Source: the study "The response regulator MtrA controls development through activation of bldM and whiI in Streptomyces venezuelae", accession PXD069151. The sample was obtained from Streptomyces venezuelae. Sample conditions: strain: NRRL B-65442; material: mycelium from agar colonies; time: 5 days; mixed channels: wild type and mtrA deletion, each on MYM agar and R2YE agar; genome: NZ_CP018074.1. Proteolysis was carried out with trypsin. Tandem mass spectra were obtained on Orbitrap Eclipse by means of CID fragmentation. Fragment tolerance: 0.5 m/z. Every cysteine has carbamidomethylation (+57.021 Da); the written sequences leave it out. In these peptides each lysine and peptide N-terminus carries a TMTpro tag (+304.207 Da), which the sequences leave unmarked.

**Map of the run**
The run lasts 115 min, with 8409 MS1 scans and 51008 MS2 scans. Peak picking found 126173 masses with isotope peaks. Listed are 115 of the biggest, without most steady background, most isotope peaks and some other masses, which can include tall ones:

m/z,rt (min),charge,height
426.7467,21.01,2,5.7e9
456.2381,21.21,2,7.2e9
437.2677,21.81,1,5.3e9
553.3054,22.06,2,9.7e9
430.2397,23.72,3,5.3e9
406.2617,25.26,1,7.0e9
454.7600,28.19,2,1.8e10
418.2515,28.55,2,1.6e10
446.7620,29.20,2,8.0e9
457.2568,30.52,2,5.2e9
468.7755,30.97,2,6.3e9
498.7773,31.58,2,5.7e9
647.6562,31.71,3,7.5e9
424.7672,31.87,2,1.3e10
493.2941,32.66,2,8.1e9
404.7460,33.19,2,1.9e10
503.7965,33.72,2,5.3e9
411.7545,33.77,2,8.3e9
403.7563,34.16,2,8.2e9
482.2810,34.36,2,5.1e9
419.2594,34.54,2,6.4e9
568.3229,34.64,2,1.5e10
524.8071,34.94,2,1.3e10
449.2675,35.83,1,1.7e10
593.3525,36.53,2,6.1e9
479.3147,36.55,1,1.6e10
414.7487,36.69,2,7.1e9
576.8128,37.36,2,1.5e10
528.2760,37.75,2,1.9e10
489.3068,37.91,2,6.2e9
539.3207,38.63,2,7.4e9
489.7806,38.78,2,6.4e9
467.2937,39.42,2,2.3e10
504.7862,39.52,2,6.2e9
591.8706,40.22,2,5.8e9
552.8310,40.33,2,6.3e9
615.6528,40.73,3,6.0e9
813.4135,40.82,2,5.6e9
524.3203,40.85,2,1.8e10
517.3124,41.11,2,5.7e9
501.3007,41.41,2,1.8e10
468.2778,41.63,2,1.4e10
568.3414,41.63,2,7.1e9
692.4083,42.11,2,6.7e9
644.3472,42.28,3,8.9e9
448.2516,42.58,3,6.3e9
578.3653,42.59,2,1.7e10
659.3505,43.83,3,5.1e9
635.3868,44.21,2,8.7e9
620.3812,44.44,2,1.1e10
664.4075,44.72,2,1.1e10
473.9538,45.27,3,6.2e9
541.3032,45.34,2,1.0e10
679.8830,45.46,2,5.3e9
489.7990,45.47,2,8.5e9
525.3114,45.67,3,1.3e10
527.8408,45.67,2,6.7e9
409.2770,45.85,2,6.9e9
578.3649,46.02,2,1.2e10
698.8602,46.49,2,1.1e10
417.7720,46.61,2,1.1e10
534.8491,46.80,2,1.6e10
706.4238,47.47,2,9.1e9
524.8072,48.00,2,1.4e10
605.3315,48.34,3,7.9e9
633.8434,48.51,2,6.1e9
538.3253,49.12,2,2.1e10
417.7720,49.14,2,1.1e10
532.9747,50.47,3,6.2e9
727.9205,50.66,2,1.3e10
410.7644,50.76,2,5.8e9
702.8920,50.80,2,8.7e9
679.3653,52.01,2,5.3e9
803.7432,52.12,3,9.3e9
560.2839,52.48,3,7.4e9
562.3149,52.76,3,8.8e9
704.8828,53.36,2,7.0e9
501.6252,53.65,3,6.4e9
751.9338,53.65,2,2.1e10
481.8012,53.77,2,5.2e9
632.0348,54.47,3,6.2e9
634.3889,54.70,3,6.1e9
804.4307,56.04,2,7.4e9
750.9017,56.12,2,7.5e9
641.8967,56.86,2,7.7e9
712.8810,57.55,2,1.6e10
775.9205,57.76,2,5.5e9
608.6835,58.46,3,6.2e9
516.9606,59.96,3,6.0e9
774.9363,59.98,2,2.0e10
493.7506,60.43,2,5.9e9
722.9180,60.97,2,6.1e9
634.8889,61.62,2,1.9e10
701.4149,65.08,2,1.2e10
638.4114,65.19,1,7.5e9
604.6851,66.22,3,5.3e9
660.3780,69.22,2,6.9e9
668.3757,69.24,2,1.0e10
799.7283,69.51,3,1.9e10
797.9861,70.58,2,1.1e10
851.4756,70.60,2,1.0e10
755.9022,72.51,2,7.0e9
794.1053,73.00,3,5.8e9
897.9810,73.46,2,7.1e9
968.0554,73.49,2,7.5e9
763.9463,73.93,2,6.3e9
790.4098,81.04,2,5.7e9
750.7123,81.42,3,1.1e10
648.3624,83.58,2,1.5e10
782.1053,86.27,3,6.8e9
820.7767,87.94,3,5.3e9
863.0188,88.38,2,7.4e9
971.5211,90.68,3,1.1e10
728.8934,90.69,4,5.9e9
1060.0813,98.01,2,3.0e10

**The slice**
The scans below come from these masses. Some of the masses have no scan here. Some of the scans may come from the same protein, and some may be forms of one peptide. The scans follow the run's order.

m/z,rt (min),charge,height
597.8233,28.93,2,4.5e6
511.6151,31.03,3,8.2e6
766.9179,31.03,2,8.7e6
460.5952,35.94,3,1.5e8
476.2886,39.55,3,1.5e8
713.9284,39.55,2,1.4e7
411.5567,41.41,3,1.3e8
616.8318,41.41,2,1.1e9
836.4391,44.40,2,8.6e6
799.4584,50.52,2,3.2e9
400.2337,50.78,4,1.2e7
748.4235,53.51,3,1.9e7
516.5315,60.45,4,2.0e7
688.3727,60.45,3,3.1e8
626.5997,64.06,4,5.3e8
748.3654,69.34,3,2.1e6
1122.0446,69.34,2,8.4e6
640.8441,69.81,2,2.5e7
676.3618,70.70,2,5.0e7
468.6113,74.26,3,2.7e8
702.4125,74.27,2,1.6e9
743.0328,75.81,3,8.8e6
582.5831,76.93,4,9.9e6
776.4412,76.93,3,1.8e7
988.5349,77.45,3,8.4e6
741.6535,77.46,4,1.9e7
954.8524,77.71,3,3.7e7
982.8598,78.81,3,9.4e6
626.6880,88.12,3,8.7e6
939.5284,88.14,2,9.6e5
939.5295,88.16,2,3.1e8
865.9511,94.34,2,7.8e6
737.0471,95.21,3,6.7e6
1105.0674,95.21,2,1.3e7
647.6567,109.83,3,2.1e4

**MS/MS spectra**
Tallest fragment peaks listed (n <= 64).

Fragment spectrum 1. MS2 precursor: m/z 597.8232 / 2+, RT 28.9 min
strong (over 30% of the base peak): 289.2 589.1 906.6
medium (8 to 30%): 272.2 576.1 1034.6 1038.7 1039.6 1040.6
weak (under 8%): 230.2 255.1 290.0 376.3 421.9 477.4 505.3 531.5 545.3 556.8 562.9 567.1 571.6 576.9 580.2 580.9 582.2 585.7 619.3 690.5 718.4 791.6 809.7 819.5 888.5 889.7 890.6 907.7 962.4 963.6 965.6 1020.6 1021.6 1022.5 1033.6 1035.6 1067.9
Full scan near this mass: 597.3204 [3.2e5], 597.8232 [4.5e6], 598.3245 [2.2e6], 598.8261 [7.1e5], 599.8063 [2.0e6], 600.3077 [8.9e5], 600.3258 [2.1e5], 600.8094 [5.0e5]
Marked peaks: y2-NH3 = 272.2, y2 = 289.2, b1 = 376.3, b2 = 477.4, precursor-H2O^2 = 589.1, b4 = 690.5, b5 = 791.6, y7 = 819.5, b6 = 906.6, b6 13C = 907.7, b7 = 1020.6, b7 13C = 1021.6
Possible identities:
1. ATVNTDNR | 99%

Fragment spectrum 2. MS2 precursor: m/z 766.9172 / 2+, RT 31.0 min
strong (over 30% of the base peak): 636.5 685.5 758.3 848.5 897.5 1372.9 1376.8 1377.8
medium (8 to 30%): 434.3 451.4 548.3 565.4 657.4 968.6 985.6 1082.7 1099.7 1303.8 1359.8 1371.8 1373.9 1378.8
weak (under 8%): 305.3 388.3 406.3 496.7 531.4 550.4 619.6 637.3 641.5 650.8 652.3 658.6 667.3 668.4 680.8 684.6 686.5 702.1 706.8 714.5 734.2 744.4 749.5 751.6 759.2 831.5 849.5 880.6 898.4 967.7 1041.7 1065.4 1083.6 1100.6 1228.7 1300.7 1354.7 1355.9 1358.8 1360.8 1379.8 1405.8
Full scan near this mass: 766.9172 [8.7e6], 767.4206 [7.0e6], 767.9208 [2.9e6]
Marked peaks: a1 = 406.3, b1 = 434.3, y1 = 451.4, b2-NH3 = 531.4, b2 = 548.3, y7^2 = 550.4, y2 = 565.4, y3 = 636.5, a3 = 657.4, b3-H2O = 667.3, b3 = 685.5, b3 13C = 686.5, y4 = 751.6, precursor-H2O^2 = 758.3, y5-NH3 = 831.5, y5 = 848.5, y5 13C = 849.5, b5-NH3 = 880.6, b5 = 897.5, b5 13C = 898.4, y6-H2O = 967.7, b6 = 968.6, y6 = 985.6, b7 or y7-NH3 = 1082.7, y7 = 1099.7, y7 13C = 1100.6
Possible identities:
1. ENHPDANK | 99%

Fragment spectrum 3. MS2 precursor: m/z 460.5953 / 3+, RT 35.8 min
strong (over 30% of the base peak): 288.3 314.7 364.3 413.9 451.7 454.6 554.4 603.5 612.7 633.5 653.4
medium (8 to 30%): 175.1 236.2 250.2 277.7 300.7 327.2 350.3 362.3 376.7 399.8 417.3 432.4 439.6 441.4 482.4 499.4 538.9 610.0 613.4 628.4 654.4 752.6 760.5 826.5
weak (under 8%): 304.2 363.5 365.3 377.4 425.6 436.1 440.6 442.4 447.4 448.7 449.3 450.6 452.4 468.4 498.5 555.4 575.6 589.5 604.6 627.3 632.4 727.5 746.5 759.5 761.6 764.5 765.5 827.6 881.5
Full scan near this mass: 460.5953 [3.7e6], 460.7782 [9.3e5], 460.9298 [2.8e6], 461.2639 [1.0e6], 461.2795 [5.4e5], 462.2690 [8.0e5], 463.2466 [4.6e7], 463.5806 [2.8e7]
Marked peaks: y1 = 175.1, b2^2 = 250.2, y4^2 = 277.7, y2 = 304.2, b3^2 = 314.7, y5^2 = 327.2, b1 = 362.3, b4^2 = 364.3, y6^2 = 376.7, b5^2 = 413.9, y3 = 417.3, y7-H2O^2 = 432.4, y7^2 = 441.4, precursor-H2O^3 = 454.6, b6^2 = 482.4, b2 = 499.4, b7^2 = 538.9, y4 = 554.4, y4 13C = 555.4, b8^2 = 603.5, b3 = 628.4, y5 = 653.4, y5 13C = 654.4, b4 = 727.5, y6 = 752.6, b5 = 826.5, b5 13C = 827.6, y7 = 881.5
Possible identities:
1. GHEVVHIER | 99%

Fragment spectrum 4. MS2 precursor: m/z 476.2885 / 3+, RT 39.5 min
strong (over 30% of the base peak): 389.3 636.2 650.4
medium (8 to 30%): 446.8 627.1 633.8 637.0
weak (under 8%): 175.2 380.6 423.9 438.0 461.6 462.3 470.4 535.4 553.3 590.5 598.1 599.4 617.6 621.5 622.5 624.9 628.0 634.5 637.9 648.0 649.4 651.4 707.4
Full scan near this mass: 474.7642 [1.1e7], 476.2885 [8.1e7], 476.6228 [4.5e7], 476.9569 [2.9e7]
Marked peaks: y4^2 = 389.3, y5-H2O^2 = 438.0, y5^2 = 446.8, precursor-H2O^3 = 470.4, b2 = 535.4, b6^2 = 627.1, b3 = 650.4, b3 13C = 651.4, b4 = 707.4
Possible identities:
1. TEDGIKR | 98%

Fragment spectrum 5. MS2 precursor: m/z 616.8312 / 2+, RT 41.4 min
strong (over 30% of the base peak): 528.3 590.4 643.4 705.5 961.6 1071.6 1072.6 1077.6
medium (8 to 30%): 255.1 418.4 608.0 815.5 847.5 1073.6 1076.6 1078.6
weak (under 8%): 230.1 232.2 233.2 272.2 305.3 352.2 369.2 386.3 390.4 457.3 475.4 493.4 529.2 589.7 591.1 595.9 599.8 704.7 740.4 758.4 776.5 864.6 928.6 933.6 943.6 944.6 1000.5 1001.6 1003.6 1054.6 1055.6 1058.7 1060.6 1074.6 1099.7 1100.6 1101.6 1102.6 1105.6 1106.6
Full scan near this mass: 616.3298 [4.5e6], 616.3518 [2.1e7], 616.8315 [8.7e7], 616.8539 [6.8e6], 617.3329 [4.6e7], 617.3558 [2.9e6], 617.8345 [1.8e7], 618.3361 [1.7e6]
Marked peaks: y2-NH3 = 255.1, y2 = 272.2, y3-NH3 = 369.2, y3 = 386.3, a1 = 390.4, b1 = 418.4, b2 = 475.4, y5 = 528.3, y5 13C = 529.2, b3 = 590.4, precursor-H2O^2 = 608.0, y6 = 643.4, b4 = 705.5, b5 = 776.5, y8 = 815.5, b6 = 847.5, b7-H2O = 943.6, b7 = 961.6, b8 = 1058.7
Possible identities:
1. LGDDAANPR | 99%

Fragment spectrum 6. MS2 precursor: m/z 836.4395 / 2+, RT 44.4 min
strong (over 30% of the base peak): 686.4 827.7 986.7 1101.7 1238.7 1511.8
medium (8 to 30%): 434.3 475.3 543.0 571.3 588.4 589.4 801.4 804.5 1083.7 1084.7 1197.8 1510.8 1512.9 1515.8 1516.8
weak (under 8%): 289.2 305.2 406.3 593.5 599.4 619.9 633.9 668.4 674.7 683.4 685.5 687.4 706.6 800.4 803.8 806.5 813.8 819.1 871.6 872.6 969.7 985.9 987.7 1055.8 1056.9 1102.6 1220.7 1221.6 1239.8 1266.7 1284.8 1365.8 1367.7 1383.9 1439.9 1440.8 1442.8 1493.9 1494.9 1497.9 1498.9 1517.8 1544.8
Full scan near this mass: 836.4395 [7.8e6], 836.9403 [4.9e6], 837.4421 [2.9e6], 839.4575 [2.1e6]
Marked peaks: y3 = 289.2, a1 = 406.3, b1 = 434.3, y5 = 475.3, b2 = 571.3, y6 = 588.4, b8^2 = 599.4, y12^2 = 619.9, b3-H2O = 668.4, b3 = 686.4, b3 13C = 687.4, b4 = 800.4, y8 = 801.4, precursor-H2O^2 = 827.7, b5 = 871.6, y9 = 872.6, y10-NH3 = 969.7, y10 = 986.7, y10 13C = 987.7, y11-H2O = 1083.7, b7 = 1084.7, y11 = 1101.7, y11 13C = 1102.6, b8 = 1197.8, y12-H2O = 1220.7, y12 = 1238.7, y12 13C = 1239.8, b9-H2O = 1266.7, b9 = 1284.8, b10-H2O = 1365.8, b10 = 1383.9, b11 = 1440.8, b12 = 1497.9
Possible identities:
1. EHN(+0.98)NANVISVGGR | 98%

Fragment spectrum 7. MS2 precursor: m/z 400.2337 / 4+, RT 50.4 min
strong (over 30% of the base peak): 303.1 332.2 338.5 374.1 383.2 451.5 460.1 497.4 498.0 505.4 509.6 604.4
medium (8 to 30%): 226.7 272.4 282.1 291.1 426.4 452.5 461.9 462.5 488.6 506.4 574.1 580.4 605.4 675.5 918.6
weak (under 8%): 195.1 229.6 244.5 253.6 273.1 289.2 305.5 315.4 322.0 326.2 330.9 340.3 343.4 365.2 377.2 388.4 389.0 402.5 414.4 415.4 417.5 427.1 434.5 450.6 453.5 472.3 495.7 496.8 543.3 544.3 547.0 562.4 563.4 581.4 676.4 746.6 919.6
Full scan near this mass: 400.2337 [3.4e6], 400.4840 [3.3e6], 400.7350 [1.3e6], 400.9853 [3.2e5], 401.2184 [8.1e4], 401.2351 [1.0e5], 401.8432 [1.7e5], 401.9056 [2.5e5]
Marked peaks: y2^2 = 291.1, y3^2 = 340.3, b5^2 = 374.1, y5^2 = 426.4, y1 = 451.5, y1 13C = 452.5, b7^2 = 460.1, y6^2 = 461.9, y7^2 = 497.4, b2 = 505.4, b2 13C = 506.4, b8^2 = 509.6, y8^2 = 547.0, y2-H2O = 562.4, y2-H2O 13C = 563.4, b9^2 = 574.1, y2 = 580.4, y2 13C = 581.4, b3 = 604.4, b3 13C = 605.4, b4 = 675.5, b4 13C = 676.4, b5 = 746.6, b7 = 918.6, b7 13C = 919.6
Possible identities:
1. EAVAAGDVEK at M+1 | 90%

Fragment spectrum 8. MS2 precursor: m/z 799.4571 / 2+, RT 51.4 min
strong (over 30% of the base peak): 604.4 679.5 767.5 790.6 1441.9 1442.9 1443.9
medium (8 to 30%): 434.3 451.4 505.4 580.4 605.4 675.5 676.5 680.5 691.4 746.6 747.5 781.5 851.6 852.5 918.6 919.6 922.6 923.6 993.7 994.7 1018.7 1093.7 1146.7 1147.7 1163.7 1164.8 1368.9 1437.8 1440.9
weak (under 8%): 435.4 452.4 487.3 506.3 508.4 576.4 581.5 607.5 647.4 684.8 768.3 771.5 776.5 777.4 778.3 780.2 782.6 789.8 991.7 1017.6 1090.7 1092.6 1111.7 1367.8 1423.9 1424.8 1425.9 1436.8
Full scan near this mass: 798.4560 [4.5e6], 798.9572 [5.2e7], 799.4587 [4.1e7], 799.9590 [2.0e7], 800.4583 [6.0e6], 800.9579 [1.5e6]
Marked peaks: b1 = 434.3, b1 13C = 435.4, y1 = 451.4, y1 13C = 452.4, b2-H2O = 487.3, b2 = 505.4, b2 13C = 506.3, a3 = 576.4, y2 = 580.4, y2 13C = 581.5, b3 = 604.4, b3 13C = 605.4, a4 = 647.4, b4 = 675.5, y3 = 679.5, y3 13C = 680.5, b5 = 746.6, b5 13C = 747.5, y4-H2O = 776.5, y5 = 851.6, b7 = 918.6, y6 = 922.6, y7 = 993.7, b8 = 1017.6, y8 = 1092.6, b9 = 1146.7, y9 = 1163.7
Possible identities:
1. EAVAAGDVEK at M+1 | 80%
2. EAVAAGDTQK | 10%

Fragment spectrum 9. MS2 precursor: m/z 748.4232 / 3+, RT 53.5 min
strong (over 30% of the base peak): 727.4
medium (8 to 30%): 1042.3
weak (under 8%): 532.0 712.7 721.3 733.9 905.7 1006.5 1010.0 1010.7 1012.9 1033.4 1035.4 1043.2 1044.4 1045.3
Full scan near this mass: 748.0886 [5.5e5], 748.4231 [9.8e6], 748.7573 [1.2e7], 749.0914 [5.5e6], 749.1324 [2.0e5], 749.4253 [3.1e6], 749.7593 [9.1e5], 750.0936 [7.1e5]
Marked peaks: y7^2 = 532.0
Possible identities:
1. EAM(+15.99)TVTVESGTPLKR | 60%
2. none of these | 40%

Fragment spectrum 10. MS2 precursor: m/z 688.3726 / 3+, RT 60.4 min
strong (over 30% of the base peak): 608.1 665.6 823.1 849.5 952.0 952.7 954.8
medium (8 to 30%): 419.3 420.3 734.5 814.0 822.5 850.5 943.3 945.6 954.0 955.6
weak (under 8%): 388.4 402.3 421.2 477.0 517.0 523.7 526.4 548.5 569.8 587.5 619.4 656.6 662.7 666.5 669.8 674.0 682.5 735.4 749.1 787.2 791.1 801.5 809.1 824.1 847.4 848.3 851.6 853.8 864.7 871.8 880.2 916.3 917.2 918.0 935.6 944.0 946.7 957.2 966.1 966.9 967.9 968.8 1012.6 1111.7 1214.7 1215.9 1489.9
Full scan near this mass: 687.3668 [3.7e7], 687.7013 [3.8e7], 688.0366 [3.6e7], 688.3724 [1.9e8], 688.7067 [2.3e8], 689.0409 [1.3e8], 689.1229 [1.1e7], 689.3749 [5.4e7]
Marked peaks: y3-NH3 = 402.3, y3 = 419.3, b1 = 420.3, b1 13C = 421.2, y6^2 = 526.4, y7^2 = 608.1, b4 = 619.4, y8^2 = 665.6, precursor-H2O^3 = 682.5, b5 = 734.5, b5 13C = 735.4, y11^2 = 787.2, y12^2 = 822.5, b6 = 849.5, b6 13C = 850.5, y5-NH3 = 935.6, y5 = 952.7, b7 = 1012.6, b8 = 1111.7, y7 = 1214.7, y7 13C = 1215.9
Possible identities:
1. DAGADDYVTKPFR | 99%

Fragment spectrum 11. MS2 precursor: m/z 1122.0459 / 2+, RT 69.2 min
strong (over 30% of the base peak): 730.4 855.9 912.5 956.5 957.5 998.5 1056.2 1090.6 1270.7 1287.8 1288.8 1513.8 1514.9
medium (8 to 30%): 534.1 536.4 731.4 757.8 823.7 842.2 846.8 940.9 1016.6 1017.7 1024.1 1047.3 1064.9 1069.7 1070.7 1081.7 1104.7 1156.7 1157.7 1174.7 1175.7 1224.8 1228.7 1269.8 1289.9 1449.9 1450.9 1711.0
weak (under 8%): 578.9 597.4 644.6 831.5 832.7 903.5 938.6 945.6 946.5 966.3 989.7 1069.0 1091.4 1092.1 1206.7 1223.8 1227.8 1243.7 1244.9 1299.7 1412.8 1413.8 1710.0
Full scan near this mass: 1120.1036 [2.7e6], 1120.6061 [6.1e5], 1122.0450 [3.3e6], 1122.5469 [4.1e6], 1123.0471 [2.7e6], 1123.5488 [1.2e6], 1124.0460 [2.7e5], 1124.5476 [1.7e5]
Marked peaks: y5 = 534.1, y7 = 730.4, y7 13C = 731.4, b4 = 831.5, b5 = 945.6, y9 = 956.5, b6 = 1016.6, b6 13C = 1017.7, y10 = 1069.7, y10 13C = 1070.7, b8-H2O = 1156.7, b8 = 1174.7, b8 13C = 1175.7, b9-H2O = 1269.8, b9-NH3 = 1270.7, b9 = 1287.8, y14 = 1412.8, y14 13C = 1413.8, b11 = 1513.8, b13 = 1710.0
Possible identities:
1. LM(+15.99)EHNAGTLPEPVLGDDD | 99%

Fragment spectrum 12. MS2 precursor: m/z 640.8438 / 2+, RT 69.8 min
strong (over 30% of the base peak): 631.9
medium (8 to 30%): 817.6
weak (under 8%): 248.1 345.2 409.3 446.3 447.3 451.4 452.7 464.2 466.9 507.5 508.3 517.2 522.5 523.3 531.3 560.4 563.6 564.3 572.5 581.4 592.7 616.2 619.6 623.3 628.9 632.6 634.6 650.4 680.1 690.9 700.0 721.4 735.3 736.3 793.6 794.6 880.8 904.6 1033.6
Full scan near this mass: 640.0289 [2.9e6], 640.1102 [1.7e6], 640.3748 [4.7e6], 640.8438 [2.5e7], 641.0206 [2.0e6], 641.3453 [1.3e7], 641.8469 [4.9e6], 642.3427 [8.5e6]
Marked peaks: y2 = 248.1, y4 = 464.2, b3 = 560.4, precursor-H2O^2 = 631.9, y6 = 721.4, b5 = 817.6, b6 = 904.6, b7 = 1033.6
Possible identities:
1. AALAWSEQT | 99%

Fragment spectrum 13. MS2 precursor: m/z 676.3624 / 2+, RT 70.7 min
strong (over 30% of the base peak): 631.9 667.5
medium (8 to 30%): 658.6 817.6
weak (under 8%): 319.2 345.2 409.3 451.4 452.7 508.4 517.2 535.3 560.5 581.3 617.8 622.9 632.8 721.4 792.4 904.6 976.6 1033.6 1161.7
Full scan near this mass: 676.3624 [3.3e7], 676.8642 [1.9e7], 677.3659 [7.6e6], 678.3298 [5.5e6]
Against scan 12, this peptide measures about 71.04 Da heavier. The peaks in common include scan 12's b3, b5, b6 and b7. Moved by the same mass: that scan's y2 to 319.2 (y3 here), y4 to 535.3 (y5 here), y6 to 792.4 (y7 here).
Marked peaks: y3 = 319.2, y5-H2O = 517.2, y5 = 535.3, b3 = 560.5, precursor-H2O^2 = 667.5, y6 = 721.4, y7 = 792.4, b5 = 817.6, b6 = 904.6, b7 = 1033.6, b8 = 1161.7
Possible identities:
1. AALAWSEQTA | 99%

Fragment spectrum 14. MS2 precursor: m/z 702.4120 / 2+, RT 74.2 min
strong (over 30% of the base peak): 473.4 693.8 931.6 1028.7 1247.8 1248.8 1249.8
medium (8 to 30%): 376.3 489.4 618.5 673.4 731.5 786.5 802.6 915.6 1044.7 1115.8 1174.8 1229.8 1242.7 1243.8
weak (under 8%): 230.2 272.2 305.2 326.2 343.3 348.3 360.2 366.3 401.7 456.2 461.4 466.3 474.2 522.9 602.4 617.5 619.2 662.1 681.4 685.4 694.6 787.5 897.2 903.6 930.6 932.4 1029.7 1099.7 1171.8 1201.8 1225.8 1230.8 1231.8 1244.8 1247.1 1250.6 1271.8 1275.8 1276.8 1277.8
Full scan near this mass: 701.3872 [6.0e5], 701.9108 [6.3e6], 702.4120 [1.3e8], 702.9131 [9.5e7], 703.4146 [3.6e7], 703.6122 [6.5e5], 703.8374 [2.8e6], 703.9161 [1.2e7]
Marked peaks: y2-NH3 = 272.2, y3-NH3 = 343.3, a1 = 348.3, b1 = 376.3, y4-NH3 = 456.2, y4 = 473.4, y4 13C = 474.2, b2 = 489.4, y5 = 602.4, b3 = 618.5, y6 = 673.4, precursor-H2O^2 = 693.8, b4 = 731.5, y7 = 786.5, y7 13C = 787.5, b5 = 802.6, y8 = 915.6, b6 = 931.6, y9 = 1028.7, y9 13C = 1029.7, b7 = 1044.7, b8 = 1115.8, b9 = 1229.8, b9 13C = 1230.8
Possible identities:
1. ALEIAELANR | 99%

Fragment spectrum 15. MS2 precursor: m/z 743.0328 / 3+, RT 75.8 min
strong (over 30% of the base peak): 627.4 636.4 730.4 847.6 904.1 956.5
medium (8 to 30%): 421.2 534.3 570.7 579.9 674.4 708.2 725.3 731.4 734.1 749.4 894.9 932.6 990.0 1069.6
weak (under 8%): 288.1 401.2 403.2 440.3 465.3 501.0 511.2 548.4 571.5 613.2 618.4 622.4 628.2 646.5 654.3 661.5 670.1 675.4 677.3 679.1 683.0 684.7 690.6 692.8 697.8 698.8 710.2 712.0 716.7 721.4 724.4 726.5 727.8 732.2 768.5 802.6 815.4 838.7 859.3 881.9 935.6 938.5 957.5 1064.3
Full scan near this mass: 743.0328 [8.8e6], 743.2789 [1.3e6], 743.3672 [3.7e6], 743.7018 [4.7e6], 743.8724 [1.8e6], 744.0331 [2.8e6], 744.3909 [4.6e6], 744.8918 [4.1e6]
Compared with scan 11, this peptide measures about 16.00 Da lighter. Recurring here: scan 11's y5, y7, y9 and y10.
Marked peaks: y4-H2O = 403.2, y4 = 421.2, b5^2 = 465.3, y5 = 534.3, b8^2 = 579.9, b9-H2O^2 = 627.4, b9^2 = 636.4, y7 = 730.4, y7 13C = 731.4, b11^2 = 749.4, b13^2 = 847.6, b14^2 = 904.1, b15^2 = 932.6, y9-H2O = 938.5, y9 = 956.5, y9 13C = 957.5, b16^2 = 990.0, y10 = 1069.6
Possible identities:
1. LMEHNAGTLPEPVLGDDD | 99%

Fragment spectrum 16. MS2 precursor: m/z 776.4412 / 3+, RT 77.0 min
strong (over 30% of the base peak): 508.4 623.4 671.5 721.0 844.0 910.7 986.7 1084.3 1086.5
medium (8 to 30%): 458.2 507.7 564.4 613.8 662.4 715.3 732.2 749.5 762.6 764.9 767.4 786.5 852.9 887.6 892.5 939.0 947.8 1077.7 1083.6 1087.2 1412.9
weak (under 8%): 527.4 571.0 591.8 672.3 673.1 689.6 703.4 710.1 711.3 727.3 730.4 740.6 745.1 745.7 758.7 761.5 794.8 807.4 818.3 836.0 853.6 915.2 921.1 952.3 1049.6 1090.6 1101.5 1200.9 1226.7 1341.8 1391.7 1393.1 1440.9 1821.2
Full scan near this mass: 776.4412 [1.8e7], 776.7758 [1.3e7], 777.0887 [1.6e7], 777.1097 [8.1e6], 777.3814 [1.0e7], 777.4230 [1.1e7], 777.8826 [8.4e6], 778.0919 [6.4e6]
Marked peaks: b5^2 = 458.2, b6^2 = 507.7, y2 = 508.4, b7^2 = 564.4, b8^2 = 613.8, y3 = 623.4, b9-H2O^2 = 662.4, b9^2 = 671.5, b3 = 703.4, b10^2 = 721.0, b11-H2O^2 = 762.6, y11^2 = 764.9, y4 = 786.5, b12-H2O^2 = 844.0, b12^2 = 852.9, y5 or a5 = 887.6, b13^2 = 910.7, y14^2 = 947.8, y6 = 986.7, y7-H2O = 1083.6, y7 = 1101.5, y8 = 1200.9, b8 = 1226.7, b9 = 1341.8, y10 = 1412.9, b10 = 1440.9
Possible identities:
1. ELRPDVIVDVTYDGK | 99%

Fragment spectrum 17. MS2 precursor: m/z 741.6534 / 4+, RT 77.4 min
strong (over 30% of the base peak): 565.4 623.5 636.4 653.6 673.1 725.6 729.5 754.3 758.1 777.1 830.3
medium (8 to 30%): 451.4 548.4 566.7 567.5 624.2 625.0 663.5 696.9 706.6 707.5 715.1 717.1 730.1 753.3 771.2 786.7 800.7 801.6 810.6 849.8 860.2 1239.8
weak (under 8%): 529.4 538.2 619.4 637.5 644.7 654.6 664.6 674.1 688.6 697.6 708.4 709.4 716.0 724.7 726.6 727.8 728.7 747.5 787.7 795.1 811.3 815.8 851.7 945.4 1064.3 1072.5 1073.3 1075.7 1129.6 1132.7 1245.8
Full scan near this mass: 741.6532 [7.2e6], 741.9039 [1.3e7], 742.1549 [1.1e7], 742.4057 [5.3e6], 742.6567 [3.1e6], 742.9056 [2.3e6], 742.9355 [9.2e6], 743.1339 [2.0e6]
Marked peaks: y1 = 451.4, b3 = 548.4, y2 = 565.4, y3-NH3 = 619.4, b10^2 = 623.5, y9^2 = 625.0, y3 = 636.4, y3 13C = 637.5, y10^2 = 653.6, b4 = 663.5, y11^2 = 696.9, y4 = 707.5, y4 13C = 708.4, y12^2 = 725.6, b12^2 = 729.5, y13^2 = 754.3, b13^2 = 758.1, b14^2 = 786.7, y14^2 = 810.6, b15^2 = 830.3, y15^2 = 860.2, b8 = 1075.7, b9 = 1132.7, b10 = 1245.8
Possible identities:
1. TAADPDSLGIVIGGSGNGEQIAANK | 99%

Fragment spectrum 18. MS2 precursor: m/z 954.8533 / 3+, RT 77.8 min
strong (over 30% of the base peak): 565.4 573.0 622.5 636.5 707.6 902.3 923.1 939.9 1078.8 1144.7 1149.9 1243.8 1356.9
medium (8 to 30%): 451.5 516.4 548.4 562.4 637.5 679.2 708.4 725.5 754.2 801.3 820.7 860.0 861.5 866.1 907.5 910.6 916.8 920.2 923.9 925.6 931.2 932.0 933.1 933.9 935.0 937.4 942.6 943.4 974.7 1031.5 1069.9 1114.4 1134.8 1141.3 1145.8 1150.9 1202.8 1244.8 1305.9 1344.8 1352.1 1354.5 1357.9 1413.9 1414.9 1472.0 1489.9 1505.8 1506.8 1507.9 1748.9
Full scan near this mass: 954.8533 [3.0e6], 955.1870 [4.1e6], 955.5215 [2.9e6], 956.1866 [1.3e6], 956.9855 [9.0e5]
Relative to scan 17, this peptide measures about 101.05 Da lighter. Shared peaks include scan 17's y1, y2, y3, y12^2, y13^2 and y15^2. Shifted by that mass, divided by the ion's charge: scan 17's b4 to 562.4 (b3 here), b8 to 974.7 (b7 here), b9 to 1031.5 (b8 here), b10 to 1144.7 (b9 here), b10^2 to 573.0 (b9^2 here).
Marked peaks: y1 = 451.5, y2-NH3 = 548.4, b3 = 562.4, y2 = 565.4, b9^2 = 573.0, b10^2 = 622.5, y3 = 636.5, y3 13C = 637.5, b11^2 = 679.2, y4 or b12^2 = 707.6, y12^2 = 725.5, y13^2 = 754.2, y5 = 820.7, y15^2 = 860.0, b6 = 861.5, y16^2 = 916.8, b7 = 974.7, b8 = 1031.5, b20^2 = 1078.8, b21^2 = 1114.4, y8 = 1134.8, b9 = 1144.7, b9 13C = 1145.8, b22^2 = 1149.9, b10 = 1243.8, b10 13C = 1244.8, y10 = 1305.9, b11 = 1356.9, b11 13C = 1357.9, b12 = 1413.9, b12 13C = 1414.9, y13-NH3 = 1489.9, y13 = 1506.8, y13 13C = 1507.9
Possible identities:
1. AADPDSLGIVIGGSGNGEQIAANK | 99%

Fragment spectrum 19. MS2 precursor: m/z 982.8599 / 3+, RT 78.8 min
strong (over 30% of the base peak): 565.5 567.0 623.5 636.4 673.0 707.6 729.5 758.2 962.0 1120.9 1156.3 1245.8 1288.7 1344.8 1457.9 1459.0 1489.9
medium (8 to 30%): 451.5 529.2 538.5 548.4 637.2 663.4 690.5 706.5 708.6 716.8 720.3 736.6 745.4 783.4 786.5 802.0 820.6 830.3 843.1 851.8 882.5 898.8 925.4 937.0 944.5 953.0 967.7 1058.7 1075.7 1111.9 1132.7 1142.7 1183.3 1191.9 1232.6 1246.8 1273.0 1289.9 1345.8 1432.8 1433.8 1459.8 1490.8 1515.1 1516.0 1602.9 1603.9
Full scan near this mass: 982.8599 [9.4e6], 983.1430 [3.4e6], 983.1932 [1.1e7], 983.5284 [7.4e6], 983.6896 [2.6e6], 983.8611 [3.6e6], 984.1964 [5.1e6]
Compared with scan 17, the neutral mass is about 17.03 Da lighter. The peaks in common include that scan's b12^2, b13^2, b14^2, b15^2, y1, y2, y3 and y4. Moved by the same mass, divided by the ion's charge: scan 17's y13^2 to 745.4, y14^2 to 802.0, y15^2 to 851.8.
Marked peaks: y1 = 451.5, b8^2 = 538.5, b3 = 548.4, y2 = 565.5, b9^2 = 567.0, b10^2 = 623.5, y3 = 636.4, b4 = 663.4, b11^2 = 673.0, y4-NH3 = 690.5, y4 = 707.6, y4 13C = 708.6, b12^2 = 729.5, y13-H2O^2 = 736.6, y13^2 = 745.4, b13^2 = 758.2, b14^2 = 786.5, y14^2 = 802.0, y5 = 820.6, b15^2 = 830.3, y15^2 = 851.8, y17^2 = 937.0, b7-H2O = 944.5, b8 = 1075.7, b21-H2O^2 = 1111.9, b21^2 = 1120.9, b9 = 1132.7, y21^2 = 1142.7, b22^2 = 1156.3, b23^2 = 1191.9, b10 = 1245.8, b10 13C = 1246.8, y10 = 1288.7, y10 13C = 1289.9, b11 = 1344.8, b11 13C = 1345.8, y12 = 1432.8, y12 13C = 1433.8, b12 = 1457.9, b12 13C = 1459.0, y13 = 1489.9, y13 13C = 1490.8, y14 = 1602.9, y14 13C = 1603.9
Possible identities:
1. TAADPDSLGIVIGGSGN(-17.03)GEQIAANK | 60%
2. TAADPDSLGIVIGGSGNGEQ(-17.03)IAANK | 10%
3. none of these | 30%

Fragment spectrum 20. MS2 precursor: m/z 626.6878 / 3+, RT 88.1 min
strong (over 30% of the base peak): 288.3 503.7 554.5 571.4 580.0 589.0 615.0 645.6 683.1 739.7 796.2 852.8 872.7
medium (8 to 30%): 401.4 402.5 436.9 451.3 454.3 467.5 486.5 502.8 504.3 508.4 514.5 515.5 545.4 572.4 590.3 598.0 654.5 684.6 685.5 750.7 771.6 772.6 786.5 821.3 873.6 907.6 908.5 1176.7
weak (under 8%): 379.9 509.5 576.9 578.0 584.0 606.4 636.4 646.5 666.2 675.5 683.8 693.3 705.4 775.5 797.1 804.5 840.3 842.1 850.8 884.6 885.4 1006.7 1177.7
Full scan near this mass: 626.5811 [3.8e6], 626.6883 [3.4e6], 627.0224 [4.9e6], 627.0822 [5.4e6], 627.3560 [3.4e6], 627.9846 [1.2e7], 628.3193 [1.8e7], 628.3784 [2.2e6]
Marked peaks: y2 = 288.3, y3 = 401.4, y8^2 = 436.9, b6^2 = 454.3, y9^2 = 486.5, b7^2 = 503.7, y4 = 514.5, y4 13C = 515.5, b8-H2O^2 = 545.4, b8^2 = 554.5, y5 = 571.4, y5 13C = 572.4, b9-H2O^2 = 589.0, b9^2 = 598.0, a3 = 606.4, b10-H2O^2 = 645.6, b10^2 = 654.5, b11^2 = 683.1, y6 = 684.6, y6 13C = 685.5, b12^2 = 739.7, y7 = 771.6, y7 13C = 772.6, b13^2 = 796.2, b14^2 = 852.8, y8 = 872.7, y8 13C = 873.6, b6 = 907.6, b6 13C = 908.5, b7 = 1006.7, b9-H2O = 1176.7, b9-H2O 13C = 1177.7
Possible identities:
1. VDDSGEVTSIGLLLR | 99%

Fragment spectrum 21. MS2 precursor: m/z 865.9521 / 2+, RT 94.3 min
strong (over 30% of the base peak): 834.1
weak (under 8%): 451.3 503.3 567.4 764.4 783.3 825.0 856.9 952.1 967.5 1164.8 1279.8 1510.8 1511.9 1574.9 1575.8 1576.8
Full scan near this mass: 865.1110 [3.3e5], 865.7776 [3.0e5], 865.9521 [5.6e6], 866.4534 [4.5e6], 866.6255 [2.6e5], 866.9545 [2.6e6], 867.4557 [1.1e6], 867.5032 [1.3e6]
Marked peaks: b2 = 567.4, precursor-H2O^2 = 856.9, b6 = 967.5, y10 = 1164.8
Possible identities:
1. M(+15.99)DLSAELSEFLR | 90%

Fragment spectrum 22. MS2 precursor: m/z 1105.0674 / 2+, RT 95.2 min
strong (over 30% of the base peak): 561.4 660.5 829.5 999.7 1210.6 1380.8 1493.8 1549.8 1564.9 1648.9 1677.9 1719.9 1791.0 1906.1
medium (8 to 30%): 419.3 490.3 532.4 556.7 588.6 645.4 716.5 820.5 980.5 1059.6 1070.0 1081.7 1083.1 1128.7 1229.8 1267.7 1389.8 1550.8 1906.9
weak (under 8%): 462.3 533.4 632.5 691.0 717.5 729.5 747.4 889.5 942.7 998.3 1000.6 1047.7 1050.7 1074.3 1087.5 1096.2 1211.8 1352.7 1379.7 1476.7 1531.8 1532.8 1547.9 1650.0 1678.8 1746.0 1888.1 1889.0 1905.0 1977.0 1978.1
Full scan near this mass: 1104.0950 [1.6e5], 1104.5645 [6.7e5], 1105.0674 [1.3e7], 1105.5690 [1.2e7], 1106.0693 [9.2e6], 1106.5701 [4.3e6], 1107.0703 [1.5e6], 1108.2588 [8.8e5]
Marked peaks: y3 or b1 = 419.3, a2 = 462.3, b2 = 490.3, y4 = 532.4, b3 = 561.4, a4 = 632.5, y5 = 645.4, b4 = 660.5, y6 = 716.5, y6 13C = 717.5, b5 = 820.5, y7 = 829.5, y8 = 942.7, b6 = 980.5, y9 = 999.7, y9 13C = 1000.6, b7 = 1081.7, precursor-H2O^2 = 1096.2, y10 = 1128.7, b8 = 1210.6, y11 = 1229.8, b9 = 1267.7, a10 = 1352.7, b10 = 1380.8, y12 = 1389.8, b11-NH3 = 1476.7, b11 = 1493.8, y13-H2O = 1531.8, y13-NH3 = 1532.8, b12-NH3 = 1547.9, y13 = 1549.8, y13 13C = 1550.8, b12 = 1564.9, y14 = 1648.9, b13 = 1677.9, b13 13C = 1678.8, y15 = 1719.9, y16 or b14 = 1791.0, b15-H2O = 1888.1, b15-NH3 = 1889.0, b15 = 1906.1, b15 13C = 1906.9
Possible identities:
1. NAAVCCTEGILAILDER | 99%

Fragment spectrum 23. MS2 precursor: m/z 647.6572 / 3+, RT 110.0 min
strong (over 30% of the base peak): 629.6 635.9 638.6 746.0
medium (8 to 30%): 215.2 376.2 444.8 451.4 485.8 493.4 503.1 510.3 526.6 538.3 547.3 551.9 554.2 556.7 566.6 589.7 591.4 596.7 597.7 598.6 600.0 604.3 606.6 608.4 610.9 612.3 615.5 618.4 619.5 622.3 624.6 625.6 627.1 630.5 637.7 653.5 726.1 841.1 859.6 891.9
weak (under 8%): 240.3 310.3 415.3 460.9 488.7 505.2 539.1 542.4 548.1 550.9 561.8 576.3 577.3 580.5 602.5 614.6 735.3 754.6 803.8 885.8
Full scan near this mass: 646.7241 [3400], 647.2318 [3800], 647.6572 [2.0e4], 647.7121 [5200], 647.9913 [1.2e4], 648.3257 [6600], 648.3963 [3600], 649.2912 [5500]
Marked peaks: no assignments
Possible identities: not identified

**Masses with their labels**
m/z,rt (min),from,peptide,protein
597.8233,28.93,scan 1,ATVNTDNR,add
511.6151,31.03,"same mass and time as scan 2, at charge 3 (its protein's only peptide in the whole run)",ENHPDANK,dnaJ (rests on one peptide)
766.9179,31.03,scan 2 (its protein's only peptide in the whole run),ENHPDANK,dnaJ (rests on one peptide)
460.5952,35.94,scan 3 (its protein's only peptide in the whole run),GHEVVHIER,TIGR03364 family FAD-dependent oxidoreductase (A0A5P2AWW5) (rests on one peptide)
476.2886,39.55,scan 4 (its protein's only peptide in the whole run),TEDGIKR,aroC (rests on one peptide)
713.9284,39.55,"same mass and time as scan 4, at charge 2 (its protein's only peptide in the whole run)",TEDGIKR,aroC (rests on one peptide)
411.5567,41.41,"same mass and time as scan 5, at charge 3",LGDDAANPR,DNA-binding response regulator (A0A5P2AWD2)
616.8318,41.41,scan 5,LGDDAANPR,DNA-binding response regulator (A0A5P2AWD2)
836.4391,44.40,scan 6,EHN(+0.98)NANVISVGGR,Ribose-5-phosphate isomerase B (A0A5P2AXC9)
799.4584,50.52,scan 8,EAVAAGDVEK at M+1 (uncertain),"rpsT, if the peptide is right"
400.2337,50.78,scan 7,EAVAAGDVEK at M+1,rpsT
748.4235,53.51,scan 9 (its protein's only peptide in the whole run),EAM(+15.99)TVTVESGTPLKR (uncertain),"FAD-linked oxidoreductase (A0A5P2AR50), if the peptide is right (rests on one peptide)"
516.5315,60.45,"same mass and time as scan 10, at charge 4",DAGADDYVTKPFR,DNA-binding response regulator (A0A5P2AWD2)
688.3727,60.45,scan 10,DAGADDYVTKPFR,DNA-binding response regulator (A0A5P2AWD2)
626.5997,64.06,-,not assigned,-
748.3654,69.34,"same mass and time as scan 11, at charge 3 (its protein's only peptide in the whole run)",LM(+15.99)EHNAGTLPEPVLGDDD,Histidine phosphatase family protein (A0A5P2AVR1) (rests on one peptide)
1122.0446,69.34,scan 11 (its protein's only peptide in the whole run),LM(+15.99)EHNAGTLPEPVLGDDD,Histidine phosphatase family protein (A0A5P2AVR1) (rests on one peptide)
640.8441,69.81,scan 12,AALAWSEQT,Ribose-5-phosphate isomerase B (A0A5P2AXC9)
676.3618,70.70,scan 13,AALAWSEQTA,Ribose-5-phosphate isomerase B (A0A5P2AXC9)
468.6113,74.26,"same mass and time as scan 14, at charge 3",ALEIAELANR,add
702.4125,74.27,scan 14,ALEIAELANR,add
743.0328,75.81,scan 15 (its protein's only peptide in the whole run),LMEHNAGTLPEPVLGDDD,Histidine phosphatase family protein (A0A5P2AVR1) (rests on one peptide)
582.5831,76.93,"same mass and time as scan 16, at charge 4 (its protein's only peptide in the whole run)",ELRPDVIVDVTYDGK,ABC transporter substrate-binding protein (A0A5P2ATT8) (rests on one peptide)
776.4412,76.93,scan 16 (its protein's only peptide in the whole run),ELRPDVIVDVTYDGK,ABC transporter substrate-binding protein (A0A5P2ATT8) (rests on one peptide)
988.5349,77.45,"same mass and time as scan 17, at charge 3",TAADPDSLGIVIGGSGNGEQIAANK,Ribose-5-phosphate isomerase B (A0A5P2AXC9)
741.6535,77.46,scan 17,TAADPDSLGIVIGGSGNGEQIAANK,Ribose-5-phosphate isomerase B (A0A5P2AXC9)
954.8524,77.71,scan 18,AADPDSLGIVIGGSGNGEQIAANK,Ribose-5-phosphate isomerase B (A0A5P2AXC9)
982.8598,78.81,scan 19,TAADPDSLGIVIGGSGN(-17.03)GEQIAANK (uncertain),"Ribose-5-phosphate isomerase B (A0A5P2AXC9), if the peptide is right"
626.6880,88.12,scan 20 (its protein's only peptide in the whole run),VDDSGEVTSIGLLLR,DUF4916 domain-containing protein (A0A5P2B0V0) (rests on one peptide)
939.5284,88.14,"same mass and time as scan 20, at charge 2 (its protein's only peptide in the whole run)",VDDSGEVTSIGLLLR,DUF4916 domain-containing protein (A0A5P2B0V0) (rests on one peptide)
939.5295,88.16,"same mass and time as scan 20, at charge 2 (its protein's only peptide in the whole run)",VDDSGEVTSIGLLLR,DUF4916 domain-containing protein (A0A5P2B0V0) (rests on one peptide)
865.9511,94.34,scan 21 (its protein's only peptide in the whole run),M(+15.99)DLSAELSEFLR,Transcriptional regulator (A0A5P2ARC3) (rests on one peptide)
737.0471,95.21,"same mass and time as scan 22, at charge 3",NAAVCCTEGILAILDER,htpX
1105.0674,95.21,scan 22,NAAVCCTEGILAILDER,htpX
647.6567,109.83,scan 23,not assigned,-

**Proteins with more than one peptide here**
- Scans 1 and 14: 2 peptides of Adenosine deaminase (add, A0A5P2BEW4). These scans cover residues 170-179 and 306-313 of its 389 residues.
- Scans 5 and 10: 2 peptides of DNA-binding response regulator (DEJ46_24325, A0A5P2AWD2). These scans cover residues 93-105 and 202-210 of its 225 residues.
- Scans 6, 12, 13, 17 and 18: 5 peptides of Ribose-5-phosphate isomerase B (DEJ46_26365, A0A5P2AXC9). These scans cover residues 54-78, 84-93 and 98-110 of its 164 residues. Scan 19 may belong here too.